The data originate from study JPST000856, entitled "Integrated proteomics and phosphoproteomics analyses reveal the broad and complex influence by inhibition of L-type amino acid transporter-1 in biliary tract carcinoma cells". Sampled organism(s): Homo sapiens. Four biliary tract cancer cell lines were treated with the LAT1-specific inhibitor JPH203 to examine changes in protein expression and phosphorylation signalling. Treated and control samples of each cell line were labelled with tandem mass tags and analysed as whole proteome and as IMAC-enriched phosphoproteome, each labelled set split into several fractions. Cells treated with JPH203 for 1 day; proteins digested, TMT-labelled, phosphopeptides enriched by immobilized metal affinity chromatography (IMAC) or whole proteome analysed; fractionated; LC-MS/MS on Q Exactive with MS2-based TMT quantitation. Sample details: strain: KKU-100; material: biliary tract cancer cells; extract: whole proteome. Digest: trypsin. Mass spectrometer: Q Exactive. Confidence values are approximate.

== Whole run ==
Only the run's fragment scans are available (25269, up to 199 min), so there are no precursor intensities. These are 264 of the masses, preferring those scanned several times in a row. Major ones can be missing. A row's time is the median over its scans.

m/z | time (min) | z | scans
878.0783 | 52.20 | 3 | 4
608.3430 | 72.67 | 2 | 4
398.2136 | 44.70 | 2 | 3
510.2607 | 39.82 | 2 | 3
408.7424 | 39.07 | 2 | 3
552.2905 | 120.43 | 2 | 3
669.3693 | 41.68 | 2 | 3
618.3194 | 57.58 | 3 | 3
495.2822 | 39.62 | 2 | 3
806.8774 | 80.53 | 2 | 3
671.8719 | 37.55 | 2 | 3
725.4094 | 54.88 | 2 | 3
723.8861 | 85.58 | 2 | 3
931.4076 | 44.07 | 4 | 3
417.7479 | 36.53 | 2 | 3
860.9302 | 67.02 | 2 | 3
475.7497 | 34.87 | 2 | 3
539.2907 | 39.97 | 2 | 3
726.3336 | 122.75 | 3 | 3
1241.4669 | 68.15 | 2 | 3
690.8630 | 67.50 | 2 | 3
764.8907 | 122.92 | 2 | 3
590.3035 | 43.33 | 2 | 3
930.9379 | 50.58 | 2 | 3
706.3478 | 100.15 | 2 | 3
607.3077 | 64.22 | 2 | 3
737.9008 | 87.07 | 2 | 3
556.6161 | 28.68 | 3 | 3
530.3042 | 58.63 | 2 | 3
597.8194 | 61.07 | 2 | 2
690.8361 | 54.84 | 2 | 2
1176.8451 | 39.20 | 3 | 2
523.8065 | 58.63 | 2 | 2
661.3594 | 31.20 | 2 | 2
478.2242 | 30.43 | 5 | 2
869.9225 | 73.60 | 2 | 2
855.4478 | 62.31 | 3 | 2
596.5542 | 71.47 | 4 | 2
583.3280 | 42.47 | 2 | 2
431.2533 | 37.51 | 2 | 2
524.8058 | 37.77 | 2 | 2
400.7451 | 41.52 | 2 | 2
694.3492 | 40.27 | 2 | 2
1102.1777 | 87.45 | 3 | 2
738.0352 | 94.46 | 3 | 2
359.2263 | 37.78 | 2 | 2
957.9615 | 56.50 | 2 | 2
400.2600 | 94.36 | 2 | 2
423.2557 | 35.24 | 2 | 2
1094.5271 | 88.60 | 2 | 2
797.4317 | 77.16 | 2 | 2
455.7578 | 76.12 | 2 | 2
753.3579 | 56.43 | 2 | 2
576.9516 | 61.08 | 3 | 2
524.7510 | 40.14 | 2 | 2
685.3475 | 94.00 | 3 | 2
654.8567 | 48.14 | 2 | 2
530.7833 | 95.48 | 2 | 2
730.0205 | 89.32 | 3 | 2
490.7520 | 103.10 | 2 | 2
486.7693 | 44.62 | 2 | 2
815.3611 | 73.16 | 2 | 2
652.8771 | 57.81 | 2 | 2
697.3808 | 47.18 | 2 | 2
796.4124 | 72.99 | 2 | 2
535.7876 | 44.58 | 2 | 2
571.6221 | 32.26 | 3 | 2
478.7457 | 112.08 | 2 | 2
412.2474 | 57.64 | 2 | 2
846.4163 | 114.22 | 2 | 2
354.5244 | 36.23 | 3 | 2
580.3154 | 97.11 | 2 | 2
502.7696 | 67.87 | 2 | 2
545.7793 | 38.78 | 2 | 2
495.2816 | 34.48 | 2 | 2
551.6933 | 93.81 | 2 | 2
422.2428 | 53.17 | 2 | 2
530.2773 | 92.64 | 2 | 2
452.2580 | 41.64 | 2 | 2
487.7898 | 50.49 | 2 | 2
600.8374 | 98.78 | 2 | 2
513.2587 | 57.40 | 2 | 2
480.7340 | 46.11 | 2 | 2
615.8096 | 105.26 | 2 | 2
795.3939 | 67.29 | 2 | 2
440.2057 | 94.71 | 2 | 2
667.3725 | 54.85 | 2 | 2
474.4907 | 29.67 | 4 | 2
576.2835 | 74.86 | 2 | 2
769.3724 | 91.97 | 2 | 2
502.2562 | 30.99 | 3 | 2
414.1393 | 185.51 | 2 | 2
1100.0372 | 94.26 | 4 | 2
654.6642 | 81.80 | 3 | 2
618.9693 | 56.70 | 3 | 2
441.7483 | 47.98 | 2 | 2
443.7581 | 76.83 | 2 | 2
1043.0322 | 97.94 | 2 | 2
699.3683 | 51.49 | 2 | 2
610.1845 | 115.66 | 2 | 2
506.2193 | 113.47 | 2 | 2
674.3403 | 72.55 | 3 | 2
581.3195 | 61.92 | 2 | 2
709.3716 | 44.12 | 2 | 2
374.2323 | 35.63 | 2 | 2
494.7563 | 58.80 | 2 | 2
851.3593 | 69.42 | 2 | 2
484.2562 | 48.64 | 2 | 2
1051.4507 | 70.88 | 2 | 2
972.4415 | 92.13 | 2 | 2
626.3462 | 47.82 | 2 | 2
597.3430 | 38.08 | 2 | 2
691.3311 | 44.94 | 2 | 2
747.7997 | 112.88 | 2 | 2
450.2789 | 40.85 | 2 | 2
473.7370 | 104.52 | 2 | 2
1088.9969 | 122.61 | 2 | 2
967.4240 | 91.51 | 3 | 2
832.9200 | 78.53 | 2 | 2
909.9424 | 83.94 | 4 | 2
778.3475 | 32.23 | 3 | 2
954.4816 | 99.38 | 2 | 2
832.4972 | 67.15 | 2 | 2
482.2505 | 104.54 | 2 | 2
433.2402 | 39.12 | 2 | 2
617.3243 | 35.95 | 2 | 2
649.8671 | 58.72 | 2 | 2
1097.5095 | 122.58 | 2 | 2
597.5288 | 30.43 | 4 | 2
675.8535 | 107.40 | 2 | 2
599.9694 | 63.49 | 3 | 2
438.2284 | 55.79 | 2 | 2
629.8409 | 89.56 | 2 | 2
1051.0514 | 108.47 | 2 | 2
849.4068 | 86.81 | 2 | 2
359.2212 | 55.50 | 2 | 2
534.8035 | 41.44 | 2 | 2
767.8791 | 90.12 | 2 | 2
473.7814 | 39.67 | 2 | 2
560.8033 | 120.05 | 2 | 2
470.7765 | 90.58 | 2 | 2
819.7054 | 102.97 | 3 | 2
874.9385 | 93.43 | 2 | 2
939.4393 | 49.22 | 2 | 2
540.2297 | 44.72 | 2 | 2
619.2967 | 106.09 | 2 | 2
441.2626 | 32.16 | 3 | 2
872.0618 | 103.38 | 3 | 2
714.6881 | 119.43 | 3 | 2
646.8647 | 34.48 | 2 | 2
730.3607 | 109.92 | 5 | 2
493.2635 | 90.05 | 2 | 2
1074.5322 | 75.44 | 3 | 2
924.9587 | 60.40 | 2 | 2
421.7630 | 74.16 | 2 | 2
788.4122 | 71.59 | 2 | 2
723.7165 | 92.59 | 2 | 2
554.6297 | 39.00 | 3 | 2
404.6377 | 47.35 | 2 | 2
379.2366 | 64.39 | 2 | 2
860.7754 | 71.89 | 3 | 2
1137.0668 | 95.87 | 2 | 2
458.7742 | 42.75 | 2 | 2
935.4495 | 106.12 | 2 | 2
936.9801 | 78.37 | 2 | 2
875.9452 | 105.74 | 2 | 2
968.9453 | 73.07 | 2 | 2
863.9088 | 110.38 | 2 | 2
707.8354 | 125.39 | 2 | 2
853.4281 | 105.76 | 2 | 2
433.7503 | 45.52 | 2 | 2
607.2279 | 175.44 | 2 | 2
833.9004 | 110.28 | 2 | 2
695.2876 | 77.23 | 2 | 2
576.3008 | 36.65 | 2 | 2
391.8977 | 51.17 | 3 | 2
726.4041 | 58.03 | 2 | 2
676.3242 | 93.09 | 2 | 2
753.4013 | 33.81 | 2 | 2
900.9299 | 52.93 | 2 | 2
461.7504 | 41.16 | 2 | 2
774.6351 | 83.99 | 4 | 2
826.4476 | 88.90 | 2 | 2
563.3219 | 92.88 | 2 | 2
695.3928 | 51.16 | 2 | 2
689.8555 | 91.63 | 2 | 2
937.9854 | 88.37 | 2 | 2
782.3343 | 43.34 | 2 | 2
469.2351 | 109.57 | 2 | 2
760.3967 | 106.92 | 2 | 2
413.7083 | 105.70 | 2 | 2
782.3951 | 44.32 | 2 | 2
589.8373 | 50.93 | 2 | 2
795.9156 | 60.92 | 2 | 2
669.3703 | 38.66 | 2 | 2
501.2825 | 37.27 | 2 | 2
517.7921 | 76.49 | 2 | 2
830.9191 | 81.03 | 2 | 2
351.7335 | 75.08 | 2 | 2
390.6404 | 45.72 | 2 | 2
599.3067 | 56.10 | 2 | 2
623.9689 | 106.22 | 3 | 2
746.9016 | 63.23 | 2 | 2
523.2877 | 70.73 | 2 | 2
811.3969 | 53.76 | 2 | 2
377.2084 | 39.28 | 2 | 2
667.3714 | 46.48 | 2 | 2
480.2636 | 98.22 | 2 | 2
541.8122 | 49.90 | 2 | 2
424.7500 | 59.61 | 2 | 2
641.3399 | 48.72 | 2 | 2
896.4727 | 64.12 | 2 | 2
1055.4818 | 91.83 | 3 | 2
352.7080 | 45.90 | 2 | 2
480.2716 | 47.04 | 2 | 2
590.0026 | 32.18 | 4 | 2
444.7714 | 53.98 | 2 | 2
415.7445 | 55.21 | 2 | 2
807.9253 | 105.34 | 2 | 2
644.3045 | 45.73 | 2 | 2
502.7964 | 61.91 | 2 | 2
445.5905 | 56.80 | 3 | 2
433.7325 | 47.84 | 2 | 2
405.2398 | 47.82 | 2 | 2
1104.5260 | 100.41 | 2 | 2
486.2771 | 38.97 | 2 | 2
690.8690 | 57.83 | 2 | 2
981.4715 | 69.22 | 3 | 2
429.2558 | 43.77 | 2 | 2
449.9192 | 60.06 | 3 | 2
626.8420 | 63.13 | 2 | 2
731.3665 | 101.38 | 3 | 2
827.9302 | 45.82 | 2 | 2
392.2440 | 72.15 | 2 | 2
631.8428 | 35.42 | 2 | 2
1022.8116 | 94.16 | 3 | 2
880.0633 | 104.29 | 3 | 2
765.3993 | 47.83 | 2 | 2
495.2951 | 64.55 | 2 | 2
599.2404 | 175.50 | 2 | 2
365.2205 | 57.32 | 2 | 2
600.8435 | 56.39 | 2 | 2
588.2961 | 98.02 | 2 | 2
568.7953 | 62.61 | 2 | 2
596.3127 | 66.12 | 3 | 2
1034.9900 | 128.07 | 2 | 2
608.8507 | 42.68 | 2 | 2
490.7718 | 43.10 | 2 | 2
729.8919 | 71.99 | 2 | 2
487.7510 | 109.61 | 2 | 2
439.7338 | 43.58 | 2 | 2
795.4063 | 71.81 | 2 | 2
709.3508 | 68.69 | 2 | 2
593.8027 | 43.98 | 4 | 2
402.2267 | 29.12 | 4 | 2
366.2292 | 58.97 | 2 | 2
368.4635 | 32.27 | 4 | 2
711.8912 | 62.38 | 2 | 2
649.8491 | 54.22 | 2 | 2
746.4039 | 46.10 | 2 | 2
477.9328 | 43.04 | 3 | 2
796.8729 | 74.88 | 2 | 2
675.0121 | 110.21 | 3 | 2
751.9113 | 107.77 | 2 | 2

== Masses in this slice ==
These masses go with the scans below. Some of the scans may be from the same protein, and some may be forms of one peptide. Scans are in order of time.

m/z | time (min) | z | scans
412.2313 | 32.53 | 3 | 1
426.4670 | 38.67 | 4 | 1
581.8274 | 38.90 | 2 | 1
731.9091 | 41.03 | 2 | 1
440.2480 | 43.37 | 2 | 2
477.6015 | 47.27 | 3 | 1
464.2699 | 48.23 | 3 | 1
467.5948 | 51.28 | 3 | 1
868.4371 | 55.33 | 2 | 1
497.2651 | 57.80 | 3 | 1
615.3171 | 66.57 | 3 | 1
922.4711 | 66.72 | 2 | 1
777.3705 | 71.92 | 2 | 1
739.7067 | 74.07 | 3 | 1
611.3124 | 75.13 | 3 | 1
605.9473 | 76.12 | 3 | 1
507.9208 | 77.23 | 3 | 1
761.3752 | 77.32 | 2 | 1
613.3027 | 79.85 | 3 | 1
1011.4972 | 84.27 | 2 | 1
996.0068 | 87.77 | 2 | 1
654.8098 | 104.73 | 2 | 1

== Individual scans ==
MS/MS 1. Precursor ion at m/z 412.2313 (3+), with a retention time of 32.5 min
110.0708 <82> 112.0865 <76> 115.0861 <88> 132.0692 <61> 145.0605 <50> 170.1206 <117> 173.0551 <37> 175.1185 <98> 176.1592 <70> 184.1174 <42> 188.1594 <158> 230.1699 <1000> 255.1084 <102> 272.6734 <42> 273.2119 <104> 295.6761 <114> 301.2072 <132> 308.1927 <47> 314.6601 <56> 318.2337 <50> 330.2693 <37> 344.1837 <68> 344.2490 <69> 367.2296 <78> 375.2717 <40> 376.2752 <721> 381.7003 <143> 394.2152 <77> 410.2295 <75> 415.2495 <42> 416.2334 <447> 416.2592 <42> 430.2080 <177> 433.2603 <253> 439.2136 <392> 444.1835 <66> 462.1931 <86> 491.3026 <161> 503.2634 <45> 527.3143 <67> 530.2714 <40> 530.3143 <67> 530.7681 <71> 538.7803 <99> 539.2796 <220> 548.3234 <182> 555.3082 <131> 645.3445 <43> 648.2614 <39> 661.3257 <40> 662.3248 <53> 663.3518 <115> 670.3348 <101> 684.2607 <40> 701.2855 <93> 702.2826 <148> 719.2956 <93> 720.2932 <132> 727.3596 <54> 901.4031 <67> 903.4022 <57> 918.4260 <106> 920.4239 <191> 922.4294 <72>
Assignments:
m/z 112.0865: imm. R-NH3
m/z 230.1699: cleaved tag
m/z 273.2119: a1
m/z 301.2072: b1
m/z 344.1837: b4^2
m/z 376.2752: y1
m/z 410.2295: y5^2
m/z 416.2334: b2
m/z 430.2080: b6^2
m/z 444.1835: int DRDG
m/z 491.3026: y2
m/z 530.3143: y3-H2O
m/z 548.3234: y3
m/z 555.3082: b3-NH3
m/z 645.3445: y4-H2O
m/z 663.3518: y4
m/z 670.3348: b4-NH3
m/z 727.3596: b5-NH3
Sequence: [+229.1629]-ADRDGDK[+229.1629]
Reliability: very high

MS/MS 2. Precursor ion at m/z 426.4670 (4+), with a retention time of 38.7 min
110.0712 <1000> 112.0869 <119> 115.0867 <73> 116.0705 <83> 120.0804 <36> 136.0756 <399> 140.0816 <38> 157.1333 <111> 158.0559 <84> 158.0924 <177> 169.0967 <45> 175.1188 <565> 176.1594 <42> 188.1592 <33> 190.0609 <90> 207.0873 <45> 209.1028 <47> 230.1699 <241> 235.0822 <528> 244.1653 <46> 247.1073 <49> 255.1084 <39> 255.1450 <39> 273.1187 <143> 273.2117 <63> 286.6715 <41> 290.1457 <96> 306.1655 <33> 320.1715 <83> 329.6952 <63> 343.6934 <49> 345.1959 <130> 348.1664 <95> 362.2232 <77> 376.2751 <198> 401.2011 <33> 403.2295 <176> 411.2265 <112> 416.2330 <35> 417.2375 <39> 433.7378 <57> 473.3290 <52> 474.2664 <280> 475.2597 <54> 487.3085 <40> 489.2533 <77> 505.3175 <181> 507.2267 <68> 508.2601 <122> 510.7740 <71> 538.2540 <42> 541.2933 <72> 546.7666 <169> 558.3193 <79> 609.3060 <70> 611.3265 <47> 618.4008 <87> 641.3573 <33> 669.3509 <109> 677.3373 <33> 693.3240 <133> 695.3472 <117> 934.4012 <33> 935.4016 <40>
Assignments:
m/z 110.0712: imm. H
m/z 112.0869: imm. R-NH3
m/z 136.0756: imm. Y
m/z 158.0924: y1-NH3
m/z 175.1188: y1
m/z 209.1028: int HA
m/z 230.1699: cleaved tag
m/z 273.1187: y2-NH3
m/z 290.1457: y2
m/z 306.1655: y5^2
m/z 343.6934: b4^2
m/z 345.1959: b1
m/z 403.2295: y3
m/z 474.2664: y4
m/z 489.2533: b6^2
m/z 538.2540: b7-NH3^2
m/z 541.2933: b3-NH3
m/z 546.7666: b7^2
m/z 558.3193: b3
m/z 611.3265: y5
m/z 669.3509: b4-NH3
Sequence: [+229.1629]-DRGQYQDHAIDR
Reliability: very high

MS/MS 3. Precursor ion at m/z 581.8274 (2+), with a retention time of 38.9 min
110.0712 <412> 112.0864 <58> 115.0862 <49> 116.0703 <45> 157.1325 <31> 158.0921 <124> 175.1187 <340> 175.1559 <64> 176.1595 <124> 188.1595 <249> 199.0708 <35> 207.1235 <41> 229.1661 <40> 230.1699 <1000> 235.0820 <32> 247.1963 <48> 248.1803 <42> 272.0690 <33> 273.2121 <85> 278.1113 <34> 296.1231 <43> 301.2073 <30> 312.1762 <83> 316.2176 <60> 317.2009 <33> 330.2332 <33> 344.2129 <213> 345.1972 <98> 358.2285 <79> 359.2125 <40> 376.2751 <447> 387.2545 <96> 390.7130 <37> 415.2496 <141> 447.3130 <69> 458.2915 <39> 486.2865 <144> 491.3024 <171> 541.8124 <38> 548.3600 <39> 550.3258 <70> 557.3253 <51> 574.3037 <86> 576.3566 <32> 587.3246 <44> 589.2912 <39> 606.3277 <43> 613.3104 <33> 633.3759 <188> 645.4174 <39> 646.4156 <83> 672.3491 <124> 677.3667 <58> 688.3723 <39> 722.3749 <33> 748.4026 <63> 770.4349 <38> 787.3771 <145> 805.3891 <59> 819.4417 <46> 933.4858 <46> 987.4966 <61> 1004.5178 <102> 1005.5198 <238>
Assignments:
m/z 230.1699: cleaved tag
m/z 316.2176: a1
m/z 344.2129: b1
m/z 376.2751: y1
m/z 387.2545: a2
m/z 415.2496: b2
m/z 458.2915: a3
m/z 486.2865: b3
m/z 491.3024: y2
m/z 557.3253: b4
m/z 606.3277: y3
m/z 672.3491: b5
m/z 677.3667: y4
m/z 748.4026: y5
m/z 787.3771: b6
m/z 819.4417: y6
Sequence: [+229.1629]-NAAAN[+0.9840]DK[+229.1629]
Reliability: very high

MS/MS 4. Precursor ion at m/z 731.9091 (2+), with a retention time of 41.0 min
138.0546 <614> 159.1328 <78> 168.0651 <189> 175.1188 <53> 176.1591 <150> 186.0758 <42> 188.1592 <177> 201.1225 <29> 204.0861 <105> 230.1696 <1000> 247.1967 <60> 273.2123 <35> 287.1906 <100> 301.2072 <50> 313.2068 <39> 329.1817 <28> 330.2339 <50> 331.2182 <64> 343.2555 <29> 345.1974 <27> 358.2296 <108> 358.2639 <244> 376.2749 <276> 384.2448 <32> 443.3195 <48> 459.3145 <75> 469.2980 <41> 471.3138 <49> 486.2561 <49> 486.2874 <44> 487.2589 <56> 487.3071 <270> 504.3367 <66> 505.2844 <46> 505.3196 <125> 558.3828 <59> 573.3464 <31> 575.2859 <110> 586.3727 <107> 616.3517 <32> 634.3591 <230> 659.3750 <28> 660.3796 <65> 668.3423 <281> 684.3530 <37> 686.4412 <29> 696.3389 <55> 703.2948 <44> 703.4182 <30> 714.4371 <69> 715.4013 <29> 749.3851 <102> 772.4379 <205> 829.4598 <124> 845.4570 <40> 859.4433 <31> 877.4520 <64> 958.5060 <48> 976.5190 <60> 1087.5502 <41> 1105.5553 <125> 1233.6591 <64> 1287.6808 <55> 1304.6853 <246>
Assignments:
m/z 230.1696: cleaved tag
m/z 358.2639: y1-H2O
m/z 376.2749: y1
m/z 459.3145: a2
m/z 469.2980: b2-H2O
m/z 487.3071: b2
m/z 505.3196: y2
m/z 558.3828: a3
m/z 586.3727: b3
m/z 616.3517: y3-H2O
m/z 634.3591: y3
m/z 686.4412: a4
m/z 714.4371: b4
m/z 749.3851: y4
m/z 829.4598: b5
m/z 859.4433: y5-H2O
m/z 877.4520: y5
m/z 958.5060: b6
m/z 976.5190: y6
m/z 1087.5502: b7
m/z 1105.5553: y7
Sequence: K[+229.1629]EVQDEEK[+229.1629]
Reliability: high
Not ruled out: [+229.1629]-KEVQDEEK[+229.1629] (very low)

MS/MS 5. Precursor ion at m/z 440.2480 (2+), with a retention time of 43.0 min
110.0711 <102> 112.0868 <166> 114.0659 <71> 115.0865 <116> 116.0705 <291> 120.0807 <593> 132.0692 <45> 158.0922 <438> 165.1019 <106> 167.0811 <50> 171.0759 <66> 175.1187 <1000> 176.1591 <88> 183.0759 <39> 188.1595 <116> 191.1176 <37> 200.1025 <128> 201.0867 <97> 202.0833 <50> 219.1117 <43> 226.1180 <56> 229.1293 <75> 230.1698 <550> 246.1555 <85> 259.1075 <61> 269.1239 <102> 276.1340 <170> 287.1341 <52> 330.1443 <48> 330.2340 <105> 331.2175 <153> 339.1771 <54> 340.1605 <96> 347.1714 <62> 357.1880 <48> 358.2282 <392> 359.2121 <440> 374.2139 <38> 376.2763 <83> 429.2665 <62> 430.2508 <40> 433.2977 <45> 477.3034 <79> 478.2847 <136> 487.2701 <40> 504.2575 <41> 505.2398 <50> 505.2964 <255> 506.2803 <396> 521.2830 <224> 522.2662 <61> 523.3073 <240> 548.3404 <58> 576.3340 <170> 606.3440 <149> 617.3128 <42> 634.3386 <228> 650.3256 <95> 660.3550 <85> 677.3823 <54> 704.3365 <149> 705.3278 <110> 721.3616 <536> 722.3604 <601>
Assignments: no assignments
Sequence: none found

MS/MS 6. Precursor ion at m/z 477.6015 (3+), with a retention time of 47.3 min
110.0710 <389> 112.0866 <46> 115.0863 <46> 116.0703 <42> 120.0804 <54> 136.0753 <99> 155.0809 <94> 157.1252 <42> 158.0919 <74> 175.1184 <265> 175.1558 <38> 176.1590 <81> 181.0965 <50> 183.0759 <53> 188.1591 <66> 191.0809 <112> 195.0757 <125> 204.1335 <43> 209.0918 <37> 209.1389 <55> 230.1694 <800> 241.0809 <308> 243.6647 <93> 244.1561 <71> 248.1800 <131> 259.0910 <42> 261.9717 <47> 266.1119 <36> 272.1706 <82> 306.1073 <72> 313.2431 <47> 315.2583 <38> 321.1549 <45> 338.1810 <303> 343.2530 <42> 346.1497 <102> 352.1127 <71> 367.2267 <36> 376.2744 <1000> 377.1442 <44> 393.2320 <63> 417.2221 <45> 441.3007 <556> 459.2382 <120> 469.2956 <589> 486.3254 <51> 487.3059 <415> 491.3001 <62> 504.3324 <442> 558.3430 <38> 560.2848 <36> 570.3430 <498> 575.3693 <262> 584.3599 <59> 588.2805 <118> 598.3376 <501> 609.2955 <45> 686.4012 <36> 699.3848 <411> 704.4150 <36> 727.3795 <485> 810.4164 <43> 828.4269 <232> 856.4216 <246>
Assignments:
m/z 230.1694: cleaved tag
m/z 244.1561: y2-NH3^2
m/z 376.2744: y1
m/z 486.3254: y2-H2O
m/z 487.3059: y2-NH3
m/z 504.3324: y2
m/z 558.3430: y3-NH3
m/z 575.3693: y3
m/z 686.4012: y4-H2O
m/z 699.3848: a5
m/z 704.4150: y4
m/z 727.3795: b5
m/z 828.4269: a6
m/z 856.4216: b6
Sequence: [+229.1629]-EPSSPEAQK[+229.1629]
Reliability: high

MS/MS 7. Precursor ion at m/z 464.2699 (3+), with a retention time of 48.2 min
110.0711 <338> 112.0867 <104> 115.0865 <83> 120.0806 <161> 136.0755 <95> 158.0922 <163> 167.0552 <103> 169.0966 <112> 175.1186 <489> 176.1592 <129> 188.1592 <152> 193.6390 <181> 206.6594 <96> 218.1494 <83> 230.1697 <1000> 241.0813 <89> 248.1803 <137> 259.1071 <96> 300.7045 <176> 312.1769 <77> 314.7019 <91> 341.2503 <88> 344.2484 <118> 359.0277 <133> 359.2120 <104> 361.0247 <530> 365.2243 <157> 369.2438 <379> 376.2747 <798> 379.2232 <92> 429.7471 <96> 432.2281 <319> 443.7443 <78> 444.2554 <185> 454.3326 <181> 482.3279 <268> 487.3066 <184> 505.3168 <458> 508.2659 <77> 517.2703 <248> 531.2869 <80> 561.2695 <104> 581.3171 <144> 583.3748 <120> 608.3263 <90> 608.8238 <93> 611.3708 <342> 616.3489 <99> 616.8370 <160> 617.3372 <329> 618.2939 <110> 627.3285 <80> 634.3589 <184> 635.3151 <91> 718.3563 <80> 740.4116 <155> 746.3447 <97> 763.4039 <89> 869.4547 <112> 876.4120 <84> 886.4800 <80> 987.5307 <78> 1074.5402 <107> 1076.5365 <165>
Assignments:
m/z 112.0867: imm. R-NH3
m/z 193.6390: b1^2
m/z 230.1697: cleaved tag
m/z 314.7019: b3^2
m/z 376.2747: y1
m/z 379.2232: b4^2
m/z 443.7443: b5^2
m/z 482.3279: b2-NH3
m/z 487.3066: y2-H2O
m/z 505.3168: y2
m/z 508.2659: b6^2
m/z 611.3708: b3-NH3
m/z 616.3489: y3-H2O
m/z 617.3372: y3-NH3
m/z 634.3589: y3
m/z 740.4116: b4-NH3
m/z 763.4039: y4
m/z 869.4547: b5-NH3
m/z 886.4800: b5
Sequence: [+229.1629]-RLEEEEK[+229.1629]
Reliability: moderate
Not ruled out: [+229.1629]-RIEEEEK[+229.1629] (very low)

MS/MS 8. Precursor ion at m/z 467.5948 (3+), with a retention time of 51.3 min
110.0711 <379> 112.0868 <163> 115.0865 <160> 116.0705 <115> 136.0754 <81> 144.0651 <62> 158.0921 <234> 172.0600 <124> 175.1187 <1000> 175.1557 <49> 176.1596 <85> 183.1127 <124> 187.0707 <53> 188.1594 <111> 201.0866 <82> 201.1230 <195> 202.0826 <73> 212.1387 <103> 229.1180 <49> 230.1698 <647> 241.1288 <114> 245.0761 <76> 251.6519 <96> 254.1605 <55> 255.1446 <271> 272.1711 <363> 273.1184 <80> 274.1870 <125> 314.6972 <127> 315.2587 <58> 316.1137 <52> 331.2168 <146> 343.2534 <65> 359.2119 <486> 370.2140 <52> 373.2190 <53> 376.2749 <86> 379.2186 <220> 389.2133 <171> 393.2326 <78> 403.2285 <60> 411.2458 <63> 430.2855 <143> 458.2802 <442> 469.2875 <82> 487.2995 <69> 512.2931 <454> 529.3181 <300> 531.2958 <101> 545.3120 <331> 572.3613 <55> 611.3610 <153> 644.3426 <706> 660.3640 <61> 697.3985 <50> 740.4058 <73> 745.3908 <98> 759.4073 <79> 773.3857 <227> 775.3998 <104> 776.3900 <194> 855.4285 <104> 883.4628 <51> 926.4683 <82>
Assignments:
m/z 112.0868: imm. R-NH3
m/z 158.0921: y1-NH3
m/z 175.1187: y1
m/z 183.1127: int VT-H2O
m/z 187.0707: int AD
m/z 201.1230: int VT
m/z 229.1180: int EV
m/z 230.1698: cleaved tag
m/z 245.0761: int DE
m/z 254.1605: y2-H2O
m/z 255.1446: y2-NH3
m/z 272.1711: y2
m/z 314.6972: y5^2
m/z 316.1137: int ADE
m/z 331.2168: a1
m/z 359.2119: b1
m/z 370.2140: y6-H2O^2
m/z 379.2186: y6^2
m/z 411.2458: y3-NH3
m/z 430.2855: a2
m/z 458.2802: b2
m/z 512.2931: y4-NH3
m/z 529.3181: b3
m/z 611.3610: y5-NH3
m/z 644.3426: b4
m/z 740.4058: y6-NH3
m/z 745.3908: a5
m/z 773.3857: b5
m/z 855.4285: y7-NH3
m/z 926.4683: y8-NH3
Sequence: [+229.1629]-EVADEVTRPR
Reliability: very high

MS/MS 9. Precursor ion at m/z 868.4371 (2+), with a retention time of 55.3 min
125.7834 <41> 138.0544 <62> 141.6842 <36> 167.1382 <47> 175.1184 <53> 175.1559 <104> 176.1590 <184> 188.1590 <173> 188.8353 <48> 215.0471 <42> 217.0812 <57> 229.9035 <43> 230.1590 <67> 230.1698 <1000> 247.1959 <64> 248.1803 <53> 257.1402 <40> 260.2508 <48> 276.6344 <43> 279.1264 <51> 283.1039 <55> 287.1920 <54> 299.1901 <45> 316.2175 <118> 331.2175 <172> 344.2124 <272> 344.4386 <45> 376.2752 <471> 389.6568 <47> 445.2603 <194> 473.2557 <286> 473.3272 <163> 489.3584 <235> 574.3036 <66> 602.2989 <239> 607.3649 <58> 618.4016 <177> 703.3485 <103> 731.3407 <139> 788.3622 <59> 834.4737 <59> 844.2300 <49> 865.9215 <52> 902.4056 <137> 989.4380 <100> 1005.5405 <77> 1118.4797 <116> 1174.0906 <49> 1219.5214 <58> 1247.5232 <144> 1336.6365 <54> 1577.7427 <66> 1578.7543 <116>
Assignments:
m/z 217.0812: int SE
m/z 230.1698: cleaved tag
m/z 316.2175: a1
m/z 344.2124: b1
m/z 376.2752: y1
m/z 445.2603: a2
m/z 473.2557: b2
m/z 489.3584: y2
m/z 574.3036: a3
m/z 602.2989: b3
m/z 618.4016: y3
m/z 703.3485: a4
m/z 731.3407: b4
m/z 788.3622: b5
m/z 834.4737: y5
m/z 902.4056: b6
m/z 989.4380: b7
m/z 1005.5405: y7
m/z 1118.4797: b8
m/z 1219.5214: a9
m/z 1247.5232: b9
Sequence: [+229.1629]-NEEEGNSEEIK[+229.1629]
Reliability: very high

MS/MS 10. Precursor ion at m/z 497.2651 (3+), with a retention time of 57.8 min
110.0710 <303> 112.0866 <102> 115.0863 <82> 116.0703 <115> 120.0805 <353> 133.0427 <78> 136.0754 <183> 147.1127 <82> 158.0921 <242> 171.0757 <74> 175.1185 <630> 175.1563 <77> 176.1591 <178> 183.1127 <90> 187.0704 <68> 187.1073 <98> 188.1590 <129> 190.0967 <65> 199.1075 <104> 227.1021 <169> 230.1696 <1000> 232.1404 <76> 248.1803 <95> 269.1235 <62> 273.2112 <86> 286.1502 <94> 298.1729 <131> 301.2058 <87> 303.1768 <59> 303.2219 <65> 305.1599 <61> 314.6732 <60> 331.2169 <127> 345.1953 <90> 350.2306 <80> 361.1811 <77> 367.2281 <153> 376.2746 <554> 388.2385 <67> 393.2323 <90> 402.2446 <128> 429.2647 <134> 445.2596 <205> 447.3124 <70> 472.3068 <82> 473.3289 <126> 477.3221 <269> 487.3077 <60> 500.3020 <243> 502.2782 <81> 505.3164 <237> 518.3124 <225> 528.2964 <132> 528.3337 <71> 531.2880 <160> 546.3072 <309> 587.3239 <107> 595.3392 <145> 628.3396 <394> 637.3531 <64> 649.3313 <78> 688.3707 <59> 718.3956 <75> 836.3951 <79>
Assignments:
m/z 112.0866: imm. R-NH3
m/z 158.0921: y1-NH3
m/z 175.1185: y1
m/z 230.1696: cleaved tag
m/z 286.1502: y2-NH3
m/z 303.1768: y2
m/z 303.2219: a1
m/z 314.6732: y5^2
m/z 331.2169: b1
m/z 388.2385: b2
m/z 402.2446: y3
m/z 445.2596: b3
m/z 518.3124: a4
m/z 528.2964: b4-H2O
m/z 531.2880: y4
m/z 546.3072: b4
m/z 628.3396: y5
Sequence: [+229.1629]-TGGTLSDPEVQR with an M+1 precursor
Reliability: high

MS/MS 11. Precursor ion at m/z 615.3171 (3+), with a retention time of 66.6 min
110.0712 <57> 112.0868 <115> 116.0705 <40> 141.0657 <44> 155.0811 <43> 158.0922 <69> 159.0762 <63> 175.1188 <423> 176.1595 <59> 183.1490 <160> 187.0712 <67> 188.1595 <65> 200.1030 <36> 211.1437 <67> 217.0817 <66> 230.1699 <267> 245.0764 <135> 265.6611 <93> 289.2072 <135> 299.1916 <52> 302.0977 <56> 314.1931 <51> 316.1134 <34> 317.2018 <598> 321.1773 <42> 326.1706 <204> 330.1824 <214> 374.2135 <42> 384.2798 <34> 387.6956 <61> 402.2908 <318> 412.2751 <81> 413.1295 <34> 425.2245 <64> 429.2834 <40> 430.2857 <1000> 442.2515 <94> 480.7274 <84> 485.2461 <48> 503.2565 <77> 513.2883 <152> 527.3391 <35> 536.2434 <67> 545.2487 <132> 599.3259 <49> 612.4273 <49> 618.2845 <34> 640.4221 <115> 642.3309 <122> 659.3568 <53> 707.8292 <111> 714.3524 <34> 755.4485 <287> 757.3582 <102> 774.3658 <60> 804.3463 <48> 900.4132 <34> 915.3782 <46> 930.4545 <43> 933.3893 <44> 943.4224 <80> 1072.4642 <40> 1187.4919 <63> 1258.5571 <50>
Assignments:
m/z 112.0868: imm. R-NH3
m/z 158.0922: y1-NH3
m/z 159.0762: int EG-CO
m/z 175.1188: y1
m/z 183.1490: int IP-CO
m/z 187.0712: int EG
m/z 200.1030: int AQ
m/z 211.1437: int IP
m/z 217.0817: int DE-CO
m/z 230.1699: cleaved tag
m/z 245.0764: int DE
m/z 265.6611: y4^2
m/z 289.2072: a1
m/z 302.0977: int DEG
m/z 314.1931: y2-NH3
m/z 316.1134: int EGE
m/z 317.2018: b1
m/z 321.1773: y5-H2O^2
m/z 326.1706: int PLD
m/z 330.1824: y5^2
m/z 387.6956: y6^2
m/z 402.2908: a2
m/z 412.2751: b2-H2O
m/z 430.2857: b2
m/z 442.2515: y3-NH3
m/z 480.7274: y8^2
m/z 485.2461: int EAQR
m/z 513.2883: y4-NH3
m/z 527.3391: b3
m/z 536.2434: y9-H2O^2
m/z 545.2487: y9^2
m/z 612.4273: a4
m/z 640.4221: b4
m/z 642.3309: y5-NH3
m/z 659.3568: y5
m/z 707.8292: y12^2
m/z 755.4485: b5
m/z 757.3582: y6-NH3
m/z 943.4224: y8-NH3
m/z 1072.4642: y9-NH3
m/z 1187.4919: y10-NH3
Sequence: [+229.1629]-SIPLDEGEDEAQRR
Reliability: very high

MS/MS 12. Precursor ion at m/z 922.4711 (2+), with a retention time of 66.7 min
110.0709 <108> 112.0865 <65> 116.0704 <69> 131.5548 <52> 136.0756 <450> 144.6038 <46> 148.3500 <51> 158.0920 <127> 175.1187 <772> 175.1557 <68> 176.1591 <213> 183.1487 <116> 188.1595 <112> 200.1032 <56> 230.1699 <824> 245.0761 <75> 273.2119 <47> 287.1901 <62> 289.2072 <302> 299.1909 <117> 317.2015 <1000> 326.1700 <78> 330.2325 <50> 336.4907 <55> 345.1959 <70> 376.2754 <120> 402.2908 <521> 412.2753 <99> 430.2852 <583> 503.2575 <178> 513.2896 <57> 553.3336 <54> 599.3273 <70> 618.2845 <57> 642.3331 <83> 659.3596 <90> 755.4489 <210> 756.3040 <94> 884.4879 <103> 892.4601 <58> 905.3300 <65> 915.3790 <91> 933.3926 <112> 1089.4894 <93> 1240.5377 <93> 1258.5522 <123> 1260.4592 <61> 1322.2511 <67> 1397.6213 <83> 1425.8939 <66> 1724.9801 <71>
Same neutral mass as scan 11, at another charge and at about the same time. Recurring here: that scan's b1, b2, b5, y1 and y5.
Assignments:
m/z 112.0865: imm. R-NH3
m/z 158.0920: y1-NH3
m/z 175.1187: y1
m/z 200.1032: int AQ
m/z 230.1699: cleaved tag
m/z 245.0761: int DE
m/z 289.2072: a1
m/z 317.2015: b1
m/z 326.1700: int PLD
m/z 402.2908: a2
m/z 412.2753: b2-H2O
m/z 430.2852: b2
m/z 513.2896: y4-NH3
m/z 642.3331: y5-NH3
m/z 659.3596: y5
m/z 755.4489: b5
m/z 884.4879: b6
m/z 1089.4894: y9
m/z 1397.6213: y12-NH3
Sequence: [+229.1629]-SIPLDEGEDEAQRR
Reliability: high

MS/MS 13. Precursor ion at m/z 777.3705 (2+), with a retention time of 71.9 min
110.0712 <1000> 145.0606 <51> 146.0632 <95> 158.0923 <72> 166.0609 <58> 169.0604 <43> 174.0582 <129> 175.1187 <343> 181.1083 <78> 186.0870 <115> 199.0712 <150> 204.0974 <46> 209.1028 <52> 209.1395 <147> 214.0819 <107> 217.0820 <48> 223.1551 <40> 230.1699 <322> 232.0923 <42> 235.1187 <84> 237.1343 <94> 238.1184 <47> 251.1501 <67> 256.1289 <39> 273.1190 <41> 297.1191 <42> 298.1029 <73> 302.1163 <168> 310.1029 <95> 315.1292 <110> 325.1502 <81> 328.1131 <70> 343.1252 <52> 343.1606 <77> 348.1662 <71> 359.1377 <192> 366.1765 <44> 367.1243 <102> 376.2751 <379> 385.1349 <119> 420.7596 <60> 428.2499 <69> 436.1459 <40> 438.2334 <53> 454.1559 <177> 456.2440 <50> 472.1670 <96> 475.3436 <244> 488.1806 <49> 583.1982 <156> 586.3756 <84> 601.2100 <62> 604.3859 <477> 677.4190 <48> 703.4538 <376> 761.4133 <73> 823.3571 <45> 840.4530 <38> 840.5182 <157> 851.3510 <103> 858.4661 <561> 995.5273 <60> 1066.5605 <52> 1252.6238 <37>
Assignments:
m/z 110.0712: imm. H
m/z 146.0632: a1
m/z 158.0923: y1-NH3
m/z 174.0582: b1
m/z 175.1187: y1
m/z 238.1184: int PSA-H2O
m/z 256.1289: int PSA
m/z 273.1190: y2-NH3
m/z 297.1191: int QGE-H2O
m/z 302.1163: b2
m/z 315.1292: int QGE
m/z 343.1606: int PSAS
m/z 359.1377: b3
m/z 456.2440: int PSASL
m/z 488.1806: b4
m/z 761.4133: y7
m/z 840.4530: y8-H2O
m/z 858.4661: y8
m/z 995.5273: y9
m/z 1066.5605: y10
m/z 1252.6238: y12
Sequence: [+42.0106]-MQGEAHPSASLIDR
Reliability: very high

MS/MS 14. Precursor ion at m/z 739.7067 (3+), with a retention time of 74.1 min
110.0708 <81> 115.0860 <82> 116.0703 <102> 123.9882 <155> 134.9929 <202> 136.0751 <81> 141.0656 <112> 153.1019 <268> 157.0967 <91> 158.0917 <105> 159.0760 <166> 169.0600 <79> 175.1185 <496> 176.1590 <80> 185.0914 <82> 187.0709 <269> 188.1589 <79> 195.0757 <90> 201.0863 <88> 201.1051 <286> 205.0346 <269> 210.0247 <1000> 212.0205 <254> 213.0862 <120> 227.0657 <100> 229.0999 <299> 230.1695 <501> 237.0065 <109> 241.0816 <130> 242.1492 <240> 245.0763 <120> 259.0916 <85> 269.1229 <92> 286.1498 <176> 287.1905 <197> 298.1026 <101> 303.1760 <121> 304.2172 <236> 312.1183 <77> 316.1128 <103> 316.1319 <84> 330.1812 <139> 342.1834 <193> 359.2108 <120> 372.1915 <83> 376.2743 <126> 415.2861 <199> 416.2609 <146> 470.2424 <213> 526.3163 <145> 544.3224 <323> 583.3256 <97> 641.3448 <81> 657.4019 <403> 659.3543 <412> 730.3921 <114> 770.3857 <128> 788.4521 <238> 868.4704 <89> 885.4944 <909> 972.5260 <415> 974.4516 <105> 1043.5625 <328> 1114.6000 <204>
Assignments:
m/z 141.0656: int AS-H2O
m/z 157.0967: int SP-CO
m/z 158.0917: y1-NH3
m/z 159.0760: int AS
m/z 169.0600: int EG-H2O
m/z 175.1185: y1
m/z 185.0914: int SP
m/z 187.0709: int EG
m/z 201.0863: int EA
m/z 201.1051: int PM-CO
m/z 227.0657: int ED-H2O
m/z 229.0999: int PM
m/z 230.1695: cleaved tag
m/z 241.0816: int EE-H2O
m/z 242.1492: int LQ
m/z 245.0763: int ED
m/z 259.0916: int EE
m/z 286.1498: y2-NH3
m/z 298.1026: int EGE-H2O
m/z 303.1760: y2
m/z 316.1128: int EGE
m/z 316.1319: int SPM
m/z 330.1812: b4^2
m/z 342.1834: int PML
m/z 415.2861: b2
m/z 416.2609: y3
m/z 470.2424: int PMLQ
m/z 526.3163: b3-H2O
m/z 544.3224: b3
m/z 583.3256: int PMLQI
m/z 641.3448: b4-H2O
m/z 657.4019: y5
m/z 659.3543: b4
m/z 770.3857: b5-H2O
m/z 868.4704: y7-NH3
m/z 885.4944: y7
m/z 972.5260: y8
m/z 974.4516: b7
m/z 1043.5625: y9
m/z 1114.6000: y10
Sequence: GK[+229.1629]EDEGEEAASPMLQIQR
Reliability: very high

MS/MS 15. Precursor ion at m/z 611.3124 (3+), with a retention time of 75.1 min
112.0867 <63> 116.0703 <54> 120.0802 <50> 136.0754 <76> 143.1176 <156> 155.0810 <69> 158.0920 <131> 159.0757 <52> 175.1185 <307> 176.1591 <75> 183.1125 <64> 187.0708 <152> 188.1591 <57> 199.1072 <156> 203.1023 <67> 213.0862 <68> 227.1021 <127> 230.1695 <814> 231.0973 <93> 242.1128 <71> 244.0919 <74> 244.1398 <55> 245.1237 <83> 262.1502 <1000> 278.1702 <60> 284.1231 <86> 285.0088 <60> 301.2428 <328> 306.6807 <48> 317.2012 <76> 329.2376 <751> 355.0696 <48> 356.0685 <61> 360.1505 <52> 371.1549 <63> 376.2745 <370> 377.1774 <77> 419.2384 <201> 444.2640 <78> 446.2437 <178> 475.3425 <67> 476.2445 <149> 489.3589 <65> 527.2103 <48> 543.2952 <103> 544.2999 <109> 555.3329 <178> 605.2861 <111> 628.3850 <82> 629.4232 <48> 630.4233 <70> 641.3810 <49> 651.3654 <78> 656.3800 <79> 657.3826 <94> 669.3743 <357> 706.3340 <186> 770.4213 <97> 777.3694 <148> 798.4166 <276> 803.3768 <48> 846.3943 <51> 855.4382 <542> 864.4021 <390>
Assignments:
m/z 112.0867: imm. R-NH3
m/z 158.0920: y1-NH3
m/z 159.0757: int SA
m/z 175.1185: y1
m/z 187.0708: int EG
m/z 199.1072: int PE-CO
m/z 203.1023: int TE-CO
m/z 213.0862: int TE-H2O
m/z 227.1021: int PE
m/z 230.1695: cleaved tag
m/z 231.0973: int TE
m/z 244.0919: int EGG
m/z 244.1398: y2-H2O
m/z 245.1237: y2-NH3
m/z 262.1502: y2
m/z 284.1231: int PEG
m/z 301.2428: a1
m/z 329.2376: b1
m/z 360.1505: y3-NH3
m/z 377.1774: y3
m/z 476.2445: y4
m/z 527.2103: int PEGGEG
m/z 555.3329: b3
m/z 605.2861: y5
m/z 641.3810: a5
m/z 651.3654: b5-H2O
m/z 669.3743: b5
m/z 706.3340: y6
m/z 770.4213: a6
m/z 777.3694: y7
m/z 798.4166: b6
m/z 846.3943: y8-H2O
m/z 855.4382: b7
m/z 864.4021: y8
Sequence: [+229.1629]-VPEGGEGISATEVDSR
Reliability: very high

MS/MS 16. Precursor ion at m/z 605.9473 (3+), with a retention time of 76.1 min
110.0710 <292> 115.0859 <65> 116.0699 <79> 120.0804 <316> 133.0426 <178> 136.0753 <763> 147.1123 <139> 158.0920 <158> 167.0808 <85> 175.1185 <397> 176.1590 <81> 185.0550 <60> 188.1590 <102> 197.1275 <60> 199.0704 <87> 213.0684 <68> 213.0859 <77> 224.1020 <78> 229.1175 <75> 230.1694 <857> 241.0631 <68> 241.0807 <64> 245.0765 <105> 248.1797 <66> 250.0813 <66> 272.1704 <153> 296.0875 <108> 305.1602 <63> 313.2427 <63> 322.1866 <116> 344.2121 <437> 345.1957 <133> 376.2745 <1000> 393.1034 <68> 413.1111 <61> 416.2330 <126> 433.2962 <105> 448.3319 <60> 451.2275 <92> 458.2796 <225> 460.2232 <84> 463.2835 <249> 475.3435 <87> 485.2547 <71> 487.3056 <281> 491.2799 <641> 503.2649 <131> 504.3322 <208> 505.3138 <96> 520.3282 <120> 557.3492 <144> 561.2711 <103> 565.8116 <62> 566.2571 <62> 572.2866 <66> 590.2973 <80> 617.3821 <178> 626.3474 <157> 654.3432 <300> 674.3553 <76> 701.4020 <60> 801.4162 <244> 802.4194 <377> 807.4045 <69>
Assignments:
m/z 120.0804: imm. F
m/z 133.0426: imm. C(cam)
m/z 158.0920: y1-NH3
m/z 175.1185: y1
m/z 230.1694: cleaved tag
m/z 305.1602: y2-NH3
m/z 322.1866: y2
m/z 345.1957: b1
m/z 416.2330: b2
m/z 451.2275: y3
m/z 485.2547: b3-H2O
m/z 503.2649: b3
m/z 566.2571: y4
m/z 572.2866: b4-H2O
m/z 590.2973: b4
m/z 807.4045: y6
Sequence: [+229.1629]-DASSC[+57.0215]QEQLDEFR with an M+2 precursor
Reliability: very high

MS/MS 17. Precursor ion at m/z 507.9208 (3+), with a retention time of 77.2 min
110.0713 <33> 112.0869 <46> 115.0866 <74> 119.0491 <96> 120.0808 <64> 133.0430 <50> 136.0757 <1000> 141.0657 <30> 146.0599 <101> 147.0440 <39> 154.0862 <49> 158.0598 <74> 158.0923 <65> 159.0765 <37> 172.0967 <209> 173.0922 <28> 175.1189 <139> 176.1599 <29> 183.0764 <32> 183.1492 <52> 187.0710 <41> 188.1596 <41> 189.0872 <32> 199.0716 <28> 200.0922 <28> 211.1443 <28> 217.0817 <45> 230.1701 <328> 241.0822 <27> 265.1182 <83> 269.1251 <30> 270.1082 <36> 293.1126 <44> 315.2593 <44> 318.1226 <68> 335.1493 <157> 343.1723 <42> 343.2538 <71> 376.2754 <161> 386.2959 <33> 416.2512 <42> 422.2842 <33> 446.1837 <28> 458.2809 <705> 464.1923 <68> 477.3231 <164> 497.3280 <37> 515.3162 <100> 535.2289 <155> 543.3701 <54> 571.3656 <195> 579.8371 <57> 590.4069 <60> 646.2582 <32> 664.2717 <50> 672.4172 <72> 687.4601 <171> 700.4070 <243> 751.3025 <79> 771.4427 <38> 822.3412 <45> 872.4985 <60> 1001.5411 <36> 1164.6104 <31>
Assignments:
m/z 112.0869: imm. R-NH3
m/z 133.0430: imm. C(cam)
m/z 158.0923: y1-NH3
m/z 175.1189: y1
m/z 230.1701: cleaved tag
m/z 315.2593: a1
m/z 318.1226: y2-NH3
m/z 335.1493: y2
m/z 343.2538: b1
m/z 446.1837: y3-H2O
m/z 458.2809: b2
m/z 464.1923: y3
m/z 535.2289: y4
m/z 543.3701: a3
m/z 571.3656: b3
m/z 646.2582: y5-H2O
m/z 664.2717: y5
m/z 672.4172: a4
m/z 700.4070: b4
m/z 751.3025: y6
m/z 771.4427: b5
m/z 822.3412: y7
Sequence: [+229.1629]-LDIEASEAEC[+57.0215]R
Reliability: very high

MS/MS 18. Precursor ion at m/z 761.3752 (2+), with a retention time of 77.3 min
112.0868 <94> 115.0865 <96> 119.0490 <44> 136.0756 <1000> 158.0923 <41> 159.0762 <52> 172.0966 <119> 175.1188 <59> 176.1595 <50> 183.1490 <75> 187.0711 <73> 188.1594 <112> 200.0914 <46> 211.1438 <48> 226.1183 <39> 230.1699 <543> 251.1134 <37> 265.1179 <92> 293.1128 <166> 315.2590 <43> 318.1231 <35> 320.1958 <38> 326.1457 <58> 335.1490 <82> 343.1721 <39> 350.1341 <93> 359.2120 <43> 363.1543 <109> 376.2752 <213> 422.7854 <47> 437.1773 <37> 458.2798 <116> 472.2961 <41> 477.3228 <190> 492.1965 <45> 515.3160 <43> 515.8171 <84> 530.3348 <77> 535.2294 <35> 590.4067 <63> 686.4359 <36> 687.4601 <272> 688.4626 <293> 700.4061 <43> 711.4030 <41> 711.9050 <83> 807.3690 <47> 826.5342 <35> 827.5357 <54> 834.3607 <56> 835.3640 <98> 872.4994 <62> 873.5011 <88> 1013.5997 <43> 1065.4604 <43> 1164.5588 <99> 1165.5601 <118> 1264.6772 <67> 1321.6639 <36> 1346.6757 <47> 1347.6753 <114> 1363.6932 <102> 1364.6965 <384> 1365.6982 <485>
The same neutral mass as scan 17, in a different charge state and at about the same time. The peaks in common include that scan's b2, b4, y1, y2 and y4.
Assignments:
m/z 112.0868: imm. R-NH3
m/z 158.0923: y1-NH3
m/z 175.1188: y1
m/z 230.1699: cleaved tag
m/z 315.2590: a1
m/z 318.1231: y2-NH3
m/z 335.1490: y2
m/z 458.2798: b2
m/z 535.2294: y4
m/z 700.4061: b4
Sequence: [+229.1629]-LDIEASEAEC[+57.0215]R
Reliability: high

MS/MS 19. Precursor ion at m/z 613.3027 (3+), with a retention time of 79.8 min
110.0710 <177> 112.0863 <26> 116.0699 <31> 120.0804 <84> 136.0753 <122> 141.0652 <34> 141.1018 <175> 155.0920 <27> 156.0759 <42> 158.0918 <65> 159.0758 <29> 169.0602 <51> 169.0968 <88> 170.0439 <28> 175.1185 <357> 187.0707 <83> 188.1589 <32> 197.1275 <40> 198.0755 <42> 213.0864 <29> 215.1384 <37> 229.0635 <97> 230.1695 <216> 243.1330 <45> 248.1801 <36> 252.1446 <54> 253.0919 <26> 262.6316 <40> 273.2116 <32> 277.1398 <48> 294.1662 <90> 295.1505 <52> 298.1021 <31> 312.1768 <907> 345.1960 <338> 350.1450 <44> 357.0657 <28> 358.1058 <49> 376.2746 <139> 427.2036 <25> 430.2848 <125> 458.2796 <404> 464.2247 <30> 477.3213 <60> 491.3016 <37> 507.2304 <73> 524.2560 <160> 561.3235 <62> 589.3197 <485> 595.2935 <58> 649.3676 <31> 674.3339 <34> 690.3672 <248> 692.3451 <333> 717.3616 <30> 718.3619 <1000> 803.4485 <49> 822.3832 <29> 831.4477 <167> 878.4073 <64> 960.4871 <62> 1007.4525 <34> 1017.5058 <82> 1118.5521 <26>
Assignments:
m/z 110.0710: imm. H
m/z 112.0863: imm. R-NH3
m/z 141.1018: int PA-CO
m/z 158.0918: y1-NH3
m/z 159.0758: int EG-CO
m/z 169.0602: int EG-H2O
m/z 169.0968: int PA
m/z 175.1185: y1
m/z 187.0707: int EG
m/z 213.0864: int PD
m/z 215.1384: int EI-CO
m/z 230.1695: cleaved tag
m/z 243.1330: int EI
m/z 253.0919: int DH
m/z 262.6316: y4^2
m/z 294.1662: y2-H2O
m/z 295.1505: y2-NH3
m/z 312.1768: y2
m/z 345.1960: b1
m/z 350.1450: int PDH
m/z 427.2036: y3
m/z 430.2848: a2
m/z 458.2796: b2
m/z 507.2304: y4-NH3
m/z 524.2560: y4
m/z 561.3235: a3
m/z 589.3197: b3
m/z 595.2935: y5
m/z 674.3339: y6-H2O
m/z 690.3672: a4
m/z 692.3451: y6
m/z 718.3619: b4
m/z 803.4485: a5
m/z 831.4477: b5
m/z 878.4073: y8
m/z 960.4871: b6
m/z 1007.4525: y9
m/z 1017.5058: b7
Sequence: [+229.1629]-DIMEIEGEPAPDHR
Reliability: very high

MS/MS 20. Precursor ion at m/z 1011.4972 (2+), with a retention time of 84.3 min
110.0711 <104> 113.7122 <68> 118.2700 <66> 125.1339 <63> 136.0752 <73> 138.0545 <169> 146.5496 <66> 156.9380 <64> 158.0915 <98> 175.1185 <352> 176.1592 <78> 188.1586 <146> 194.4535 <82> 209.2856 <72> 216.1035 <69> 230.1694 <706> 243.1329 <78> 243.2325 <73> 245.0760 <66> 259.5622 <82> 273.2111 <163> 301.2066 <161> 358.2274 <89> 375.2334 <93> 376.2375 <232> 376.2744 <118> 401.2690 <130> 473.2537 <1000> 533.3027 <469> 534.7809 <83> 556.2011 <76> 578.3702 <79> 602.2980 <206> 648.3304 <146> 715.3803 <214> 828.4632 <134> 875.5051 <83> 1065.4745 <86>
Assignments:
m/z 158.0915: y1-NH3
m/z 175.1185: y1
m/z 230.1694: cleaved tag
m/z 243.1329: int EL
m/z 245.0760: int N[+0.9840]E
m/z 273.2111: a1
m/z 301.2066: b1
m/z 358.2274: b2
m/z 375.2334: y3
m/z 473.2537: b3
m/z 533.3027: y5
m/z 602.2980: b4
m/z 648.3304: y6
m/z 715.3803: b5
m/z 828.4632: b6
m/z 1065.4745: y11
Sequence: [+229.1629]-AGN[+0.9840]ELLESSAGDDASSLR
Reliability: very high

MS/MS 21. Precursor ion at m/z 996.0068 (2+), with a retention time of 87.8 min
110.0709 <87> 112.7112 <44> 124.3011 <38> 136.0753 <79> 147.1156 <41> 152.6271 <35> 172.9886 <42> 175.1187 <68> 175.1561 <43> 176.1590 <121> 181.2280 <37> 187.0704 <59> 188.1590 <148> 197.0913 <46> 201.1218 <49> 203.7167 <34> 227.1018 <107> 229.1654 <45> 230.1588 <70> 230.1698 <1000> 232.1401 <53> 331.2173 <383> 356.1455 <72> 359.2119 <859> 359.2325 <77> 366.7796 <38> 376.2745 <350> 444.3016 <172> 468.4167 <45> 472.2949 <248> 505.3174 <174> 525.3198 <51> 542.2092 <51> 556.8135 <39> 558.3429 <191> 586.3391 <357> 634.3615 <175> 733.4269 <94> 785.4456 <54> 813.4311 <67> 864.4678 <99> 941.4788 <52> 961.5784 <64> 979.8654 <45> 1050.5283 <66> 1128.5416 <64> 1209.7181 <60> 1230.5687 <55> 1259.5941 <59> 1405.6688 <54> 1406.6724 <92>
Assignments:
m/z 187.0704: int EG
m/z 227.1018: int PE
m/z 230.1698: cleaved tag
m/z 331.2173: a1
m/z 356.1455: int PEE
m/z 359.2119: b1
m/z 376.2745: y1
m/z 444.3016: a2
m/z 472.2949: b2
m/z 505.3174: y2
m/z 542.2092: int PEEGE
m/z 558.3429: a3
m/z 586.3391: b3
m/z 634.3615: y3
m/z 733.4269: y4
m/z 864.4678: y5
m/z 941.4788: b6
m/z 1050.5283: y7
m/z 1405.6688: y10
m/z 1406.6724: y10+i
Sequence: [+229.1629]-ELNPEEGEMVEEK[+229.1629]
Reliability: very high

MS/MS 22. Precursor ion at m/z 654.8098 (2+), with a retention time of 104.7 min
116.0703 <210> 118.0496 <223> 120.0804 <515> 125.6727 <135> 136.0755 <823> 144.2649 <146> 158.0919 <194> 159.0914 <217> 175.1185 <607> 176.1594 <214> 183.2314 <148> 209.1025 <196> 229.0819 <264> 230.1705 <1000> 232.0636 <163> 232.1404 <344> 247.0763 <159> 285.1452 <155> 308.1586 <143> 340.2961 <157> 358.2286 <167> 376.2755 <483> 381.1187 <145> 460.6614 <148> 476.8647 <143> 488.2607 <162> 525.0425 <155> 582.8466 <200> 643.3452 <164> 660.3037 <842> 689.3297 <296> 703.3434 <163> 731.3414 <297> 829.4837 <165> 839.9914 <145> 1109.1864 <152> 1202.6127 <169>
Assignments: no assignments
Sequence: unknown

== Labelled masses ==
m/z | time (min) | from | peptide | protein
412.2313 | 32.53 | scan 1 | [+229.1629]-ADRDGDK[+229.1629] | DYNC1H1
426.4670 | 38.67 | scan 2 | [+229.1629]-DRGQYQDHAIDR | SAFB2
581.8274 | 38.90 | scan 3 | [+229.1629]-NAAAN[+0.9840]DK[+229.1629] | DYNC1H1
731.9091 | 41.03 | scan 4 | K[+229.1629]EVQDEEK[+229.1629] (site uncertain) | NQO1
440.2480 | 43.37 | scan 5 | unlabelled | -
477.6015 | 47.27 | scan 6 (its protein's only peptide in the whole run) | [+229.1629]-EPSSPEAQK[+229.1629] | FBXO41 (rests on one peptide)
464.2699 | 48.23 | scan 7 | [+229.1629]-RLEEEEK[+229.1629] (I or L uncertain) | MACF1 (or a close relative)
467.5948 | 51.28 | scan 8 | [+229.1629]-EVADEVTRPR | MCM5
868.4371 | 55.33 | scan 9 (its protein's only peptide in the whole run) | [+229.1629]-NEEEGNSEEIK[+229.1629] | ZMPSTE24 (rests on one peptide)
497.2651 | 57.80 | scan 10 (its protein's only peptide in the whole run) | [+229.1629]-TGGTLSDPEVQR with an M+1 precursor | DENND1A (rests on one peptide)
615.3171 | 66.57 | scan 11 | [+229.1629]-SIPLDEGEDEAQRR | DYNC1H1
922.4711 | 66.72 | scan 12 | [+229.1629]-SIPLDEGEDEAQRR | DYNC1H1
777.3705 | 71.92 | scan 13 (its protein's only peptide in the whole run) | [+42.0106]-MQGEAHPSASLIDR | TMEM209 (rests on one peptide)
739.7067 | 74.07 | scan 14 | GK[+229.1629]EDEGEEAASPMLQIQR | DYNC1H1
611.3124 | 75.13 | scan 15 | [+229.1629]-VPEGGEGISATEVDSR | MACF1
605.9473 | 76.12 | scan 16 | [+229.1629]-DASSC[+57.0215]QEQLDEFR with an M+2 precursor | MACF1
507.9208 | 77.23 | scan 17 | [+229.1629]-LDIEASEAEC[+57.0215]R | MACF1
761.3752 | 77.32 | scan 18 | [+229.1629]-LDIEASEAEC[+57.0215]R | MACF1
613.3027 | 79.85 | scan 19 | [+229.1629]-DIMEIEGEPAPDHR | MACF1
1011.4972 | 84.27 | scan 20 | [+229.1629]-AGN[+0.9840]ELLESSAGDDASSLR | MACF1
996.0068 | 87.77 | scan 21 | [+229.1629]-ELNPEEGEMVEEK[+229.1629] | MACF1
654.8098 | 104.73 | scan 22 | unlabelled | -

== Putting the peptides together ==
- Scans 1, 3, 11, 12 and 14: 4 peptides of Cytoplasmic dynein 1 heavy chain 1 (DYNC1H1, Q14204). These scans cover residues 171-177, 2384-2397, 2400-2417 and 3233-3239 of its 4646 residues.
- Scans 7, 15, 16, 17, 18, 19, 20 and 21: 7 peptides of Microtubule-actin cross-linking factor 1, isoforms 1/2/3/4/5 (MACF1, Q9UPN3). These scans cover residues 300-315, 1412-1418, 4067-4080, 4321-4333, 5179-5189, 5849-5861 and 6286-6303 of its 7388 residues. 1 of the peptides could also come from a close relative.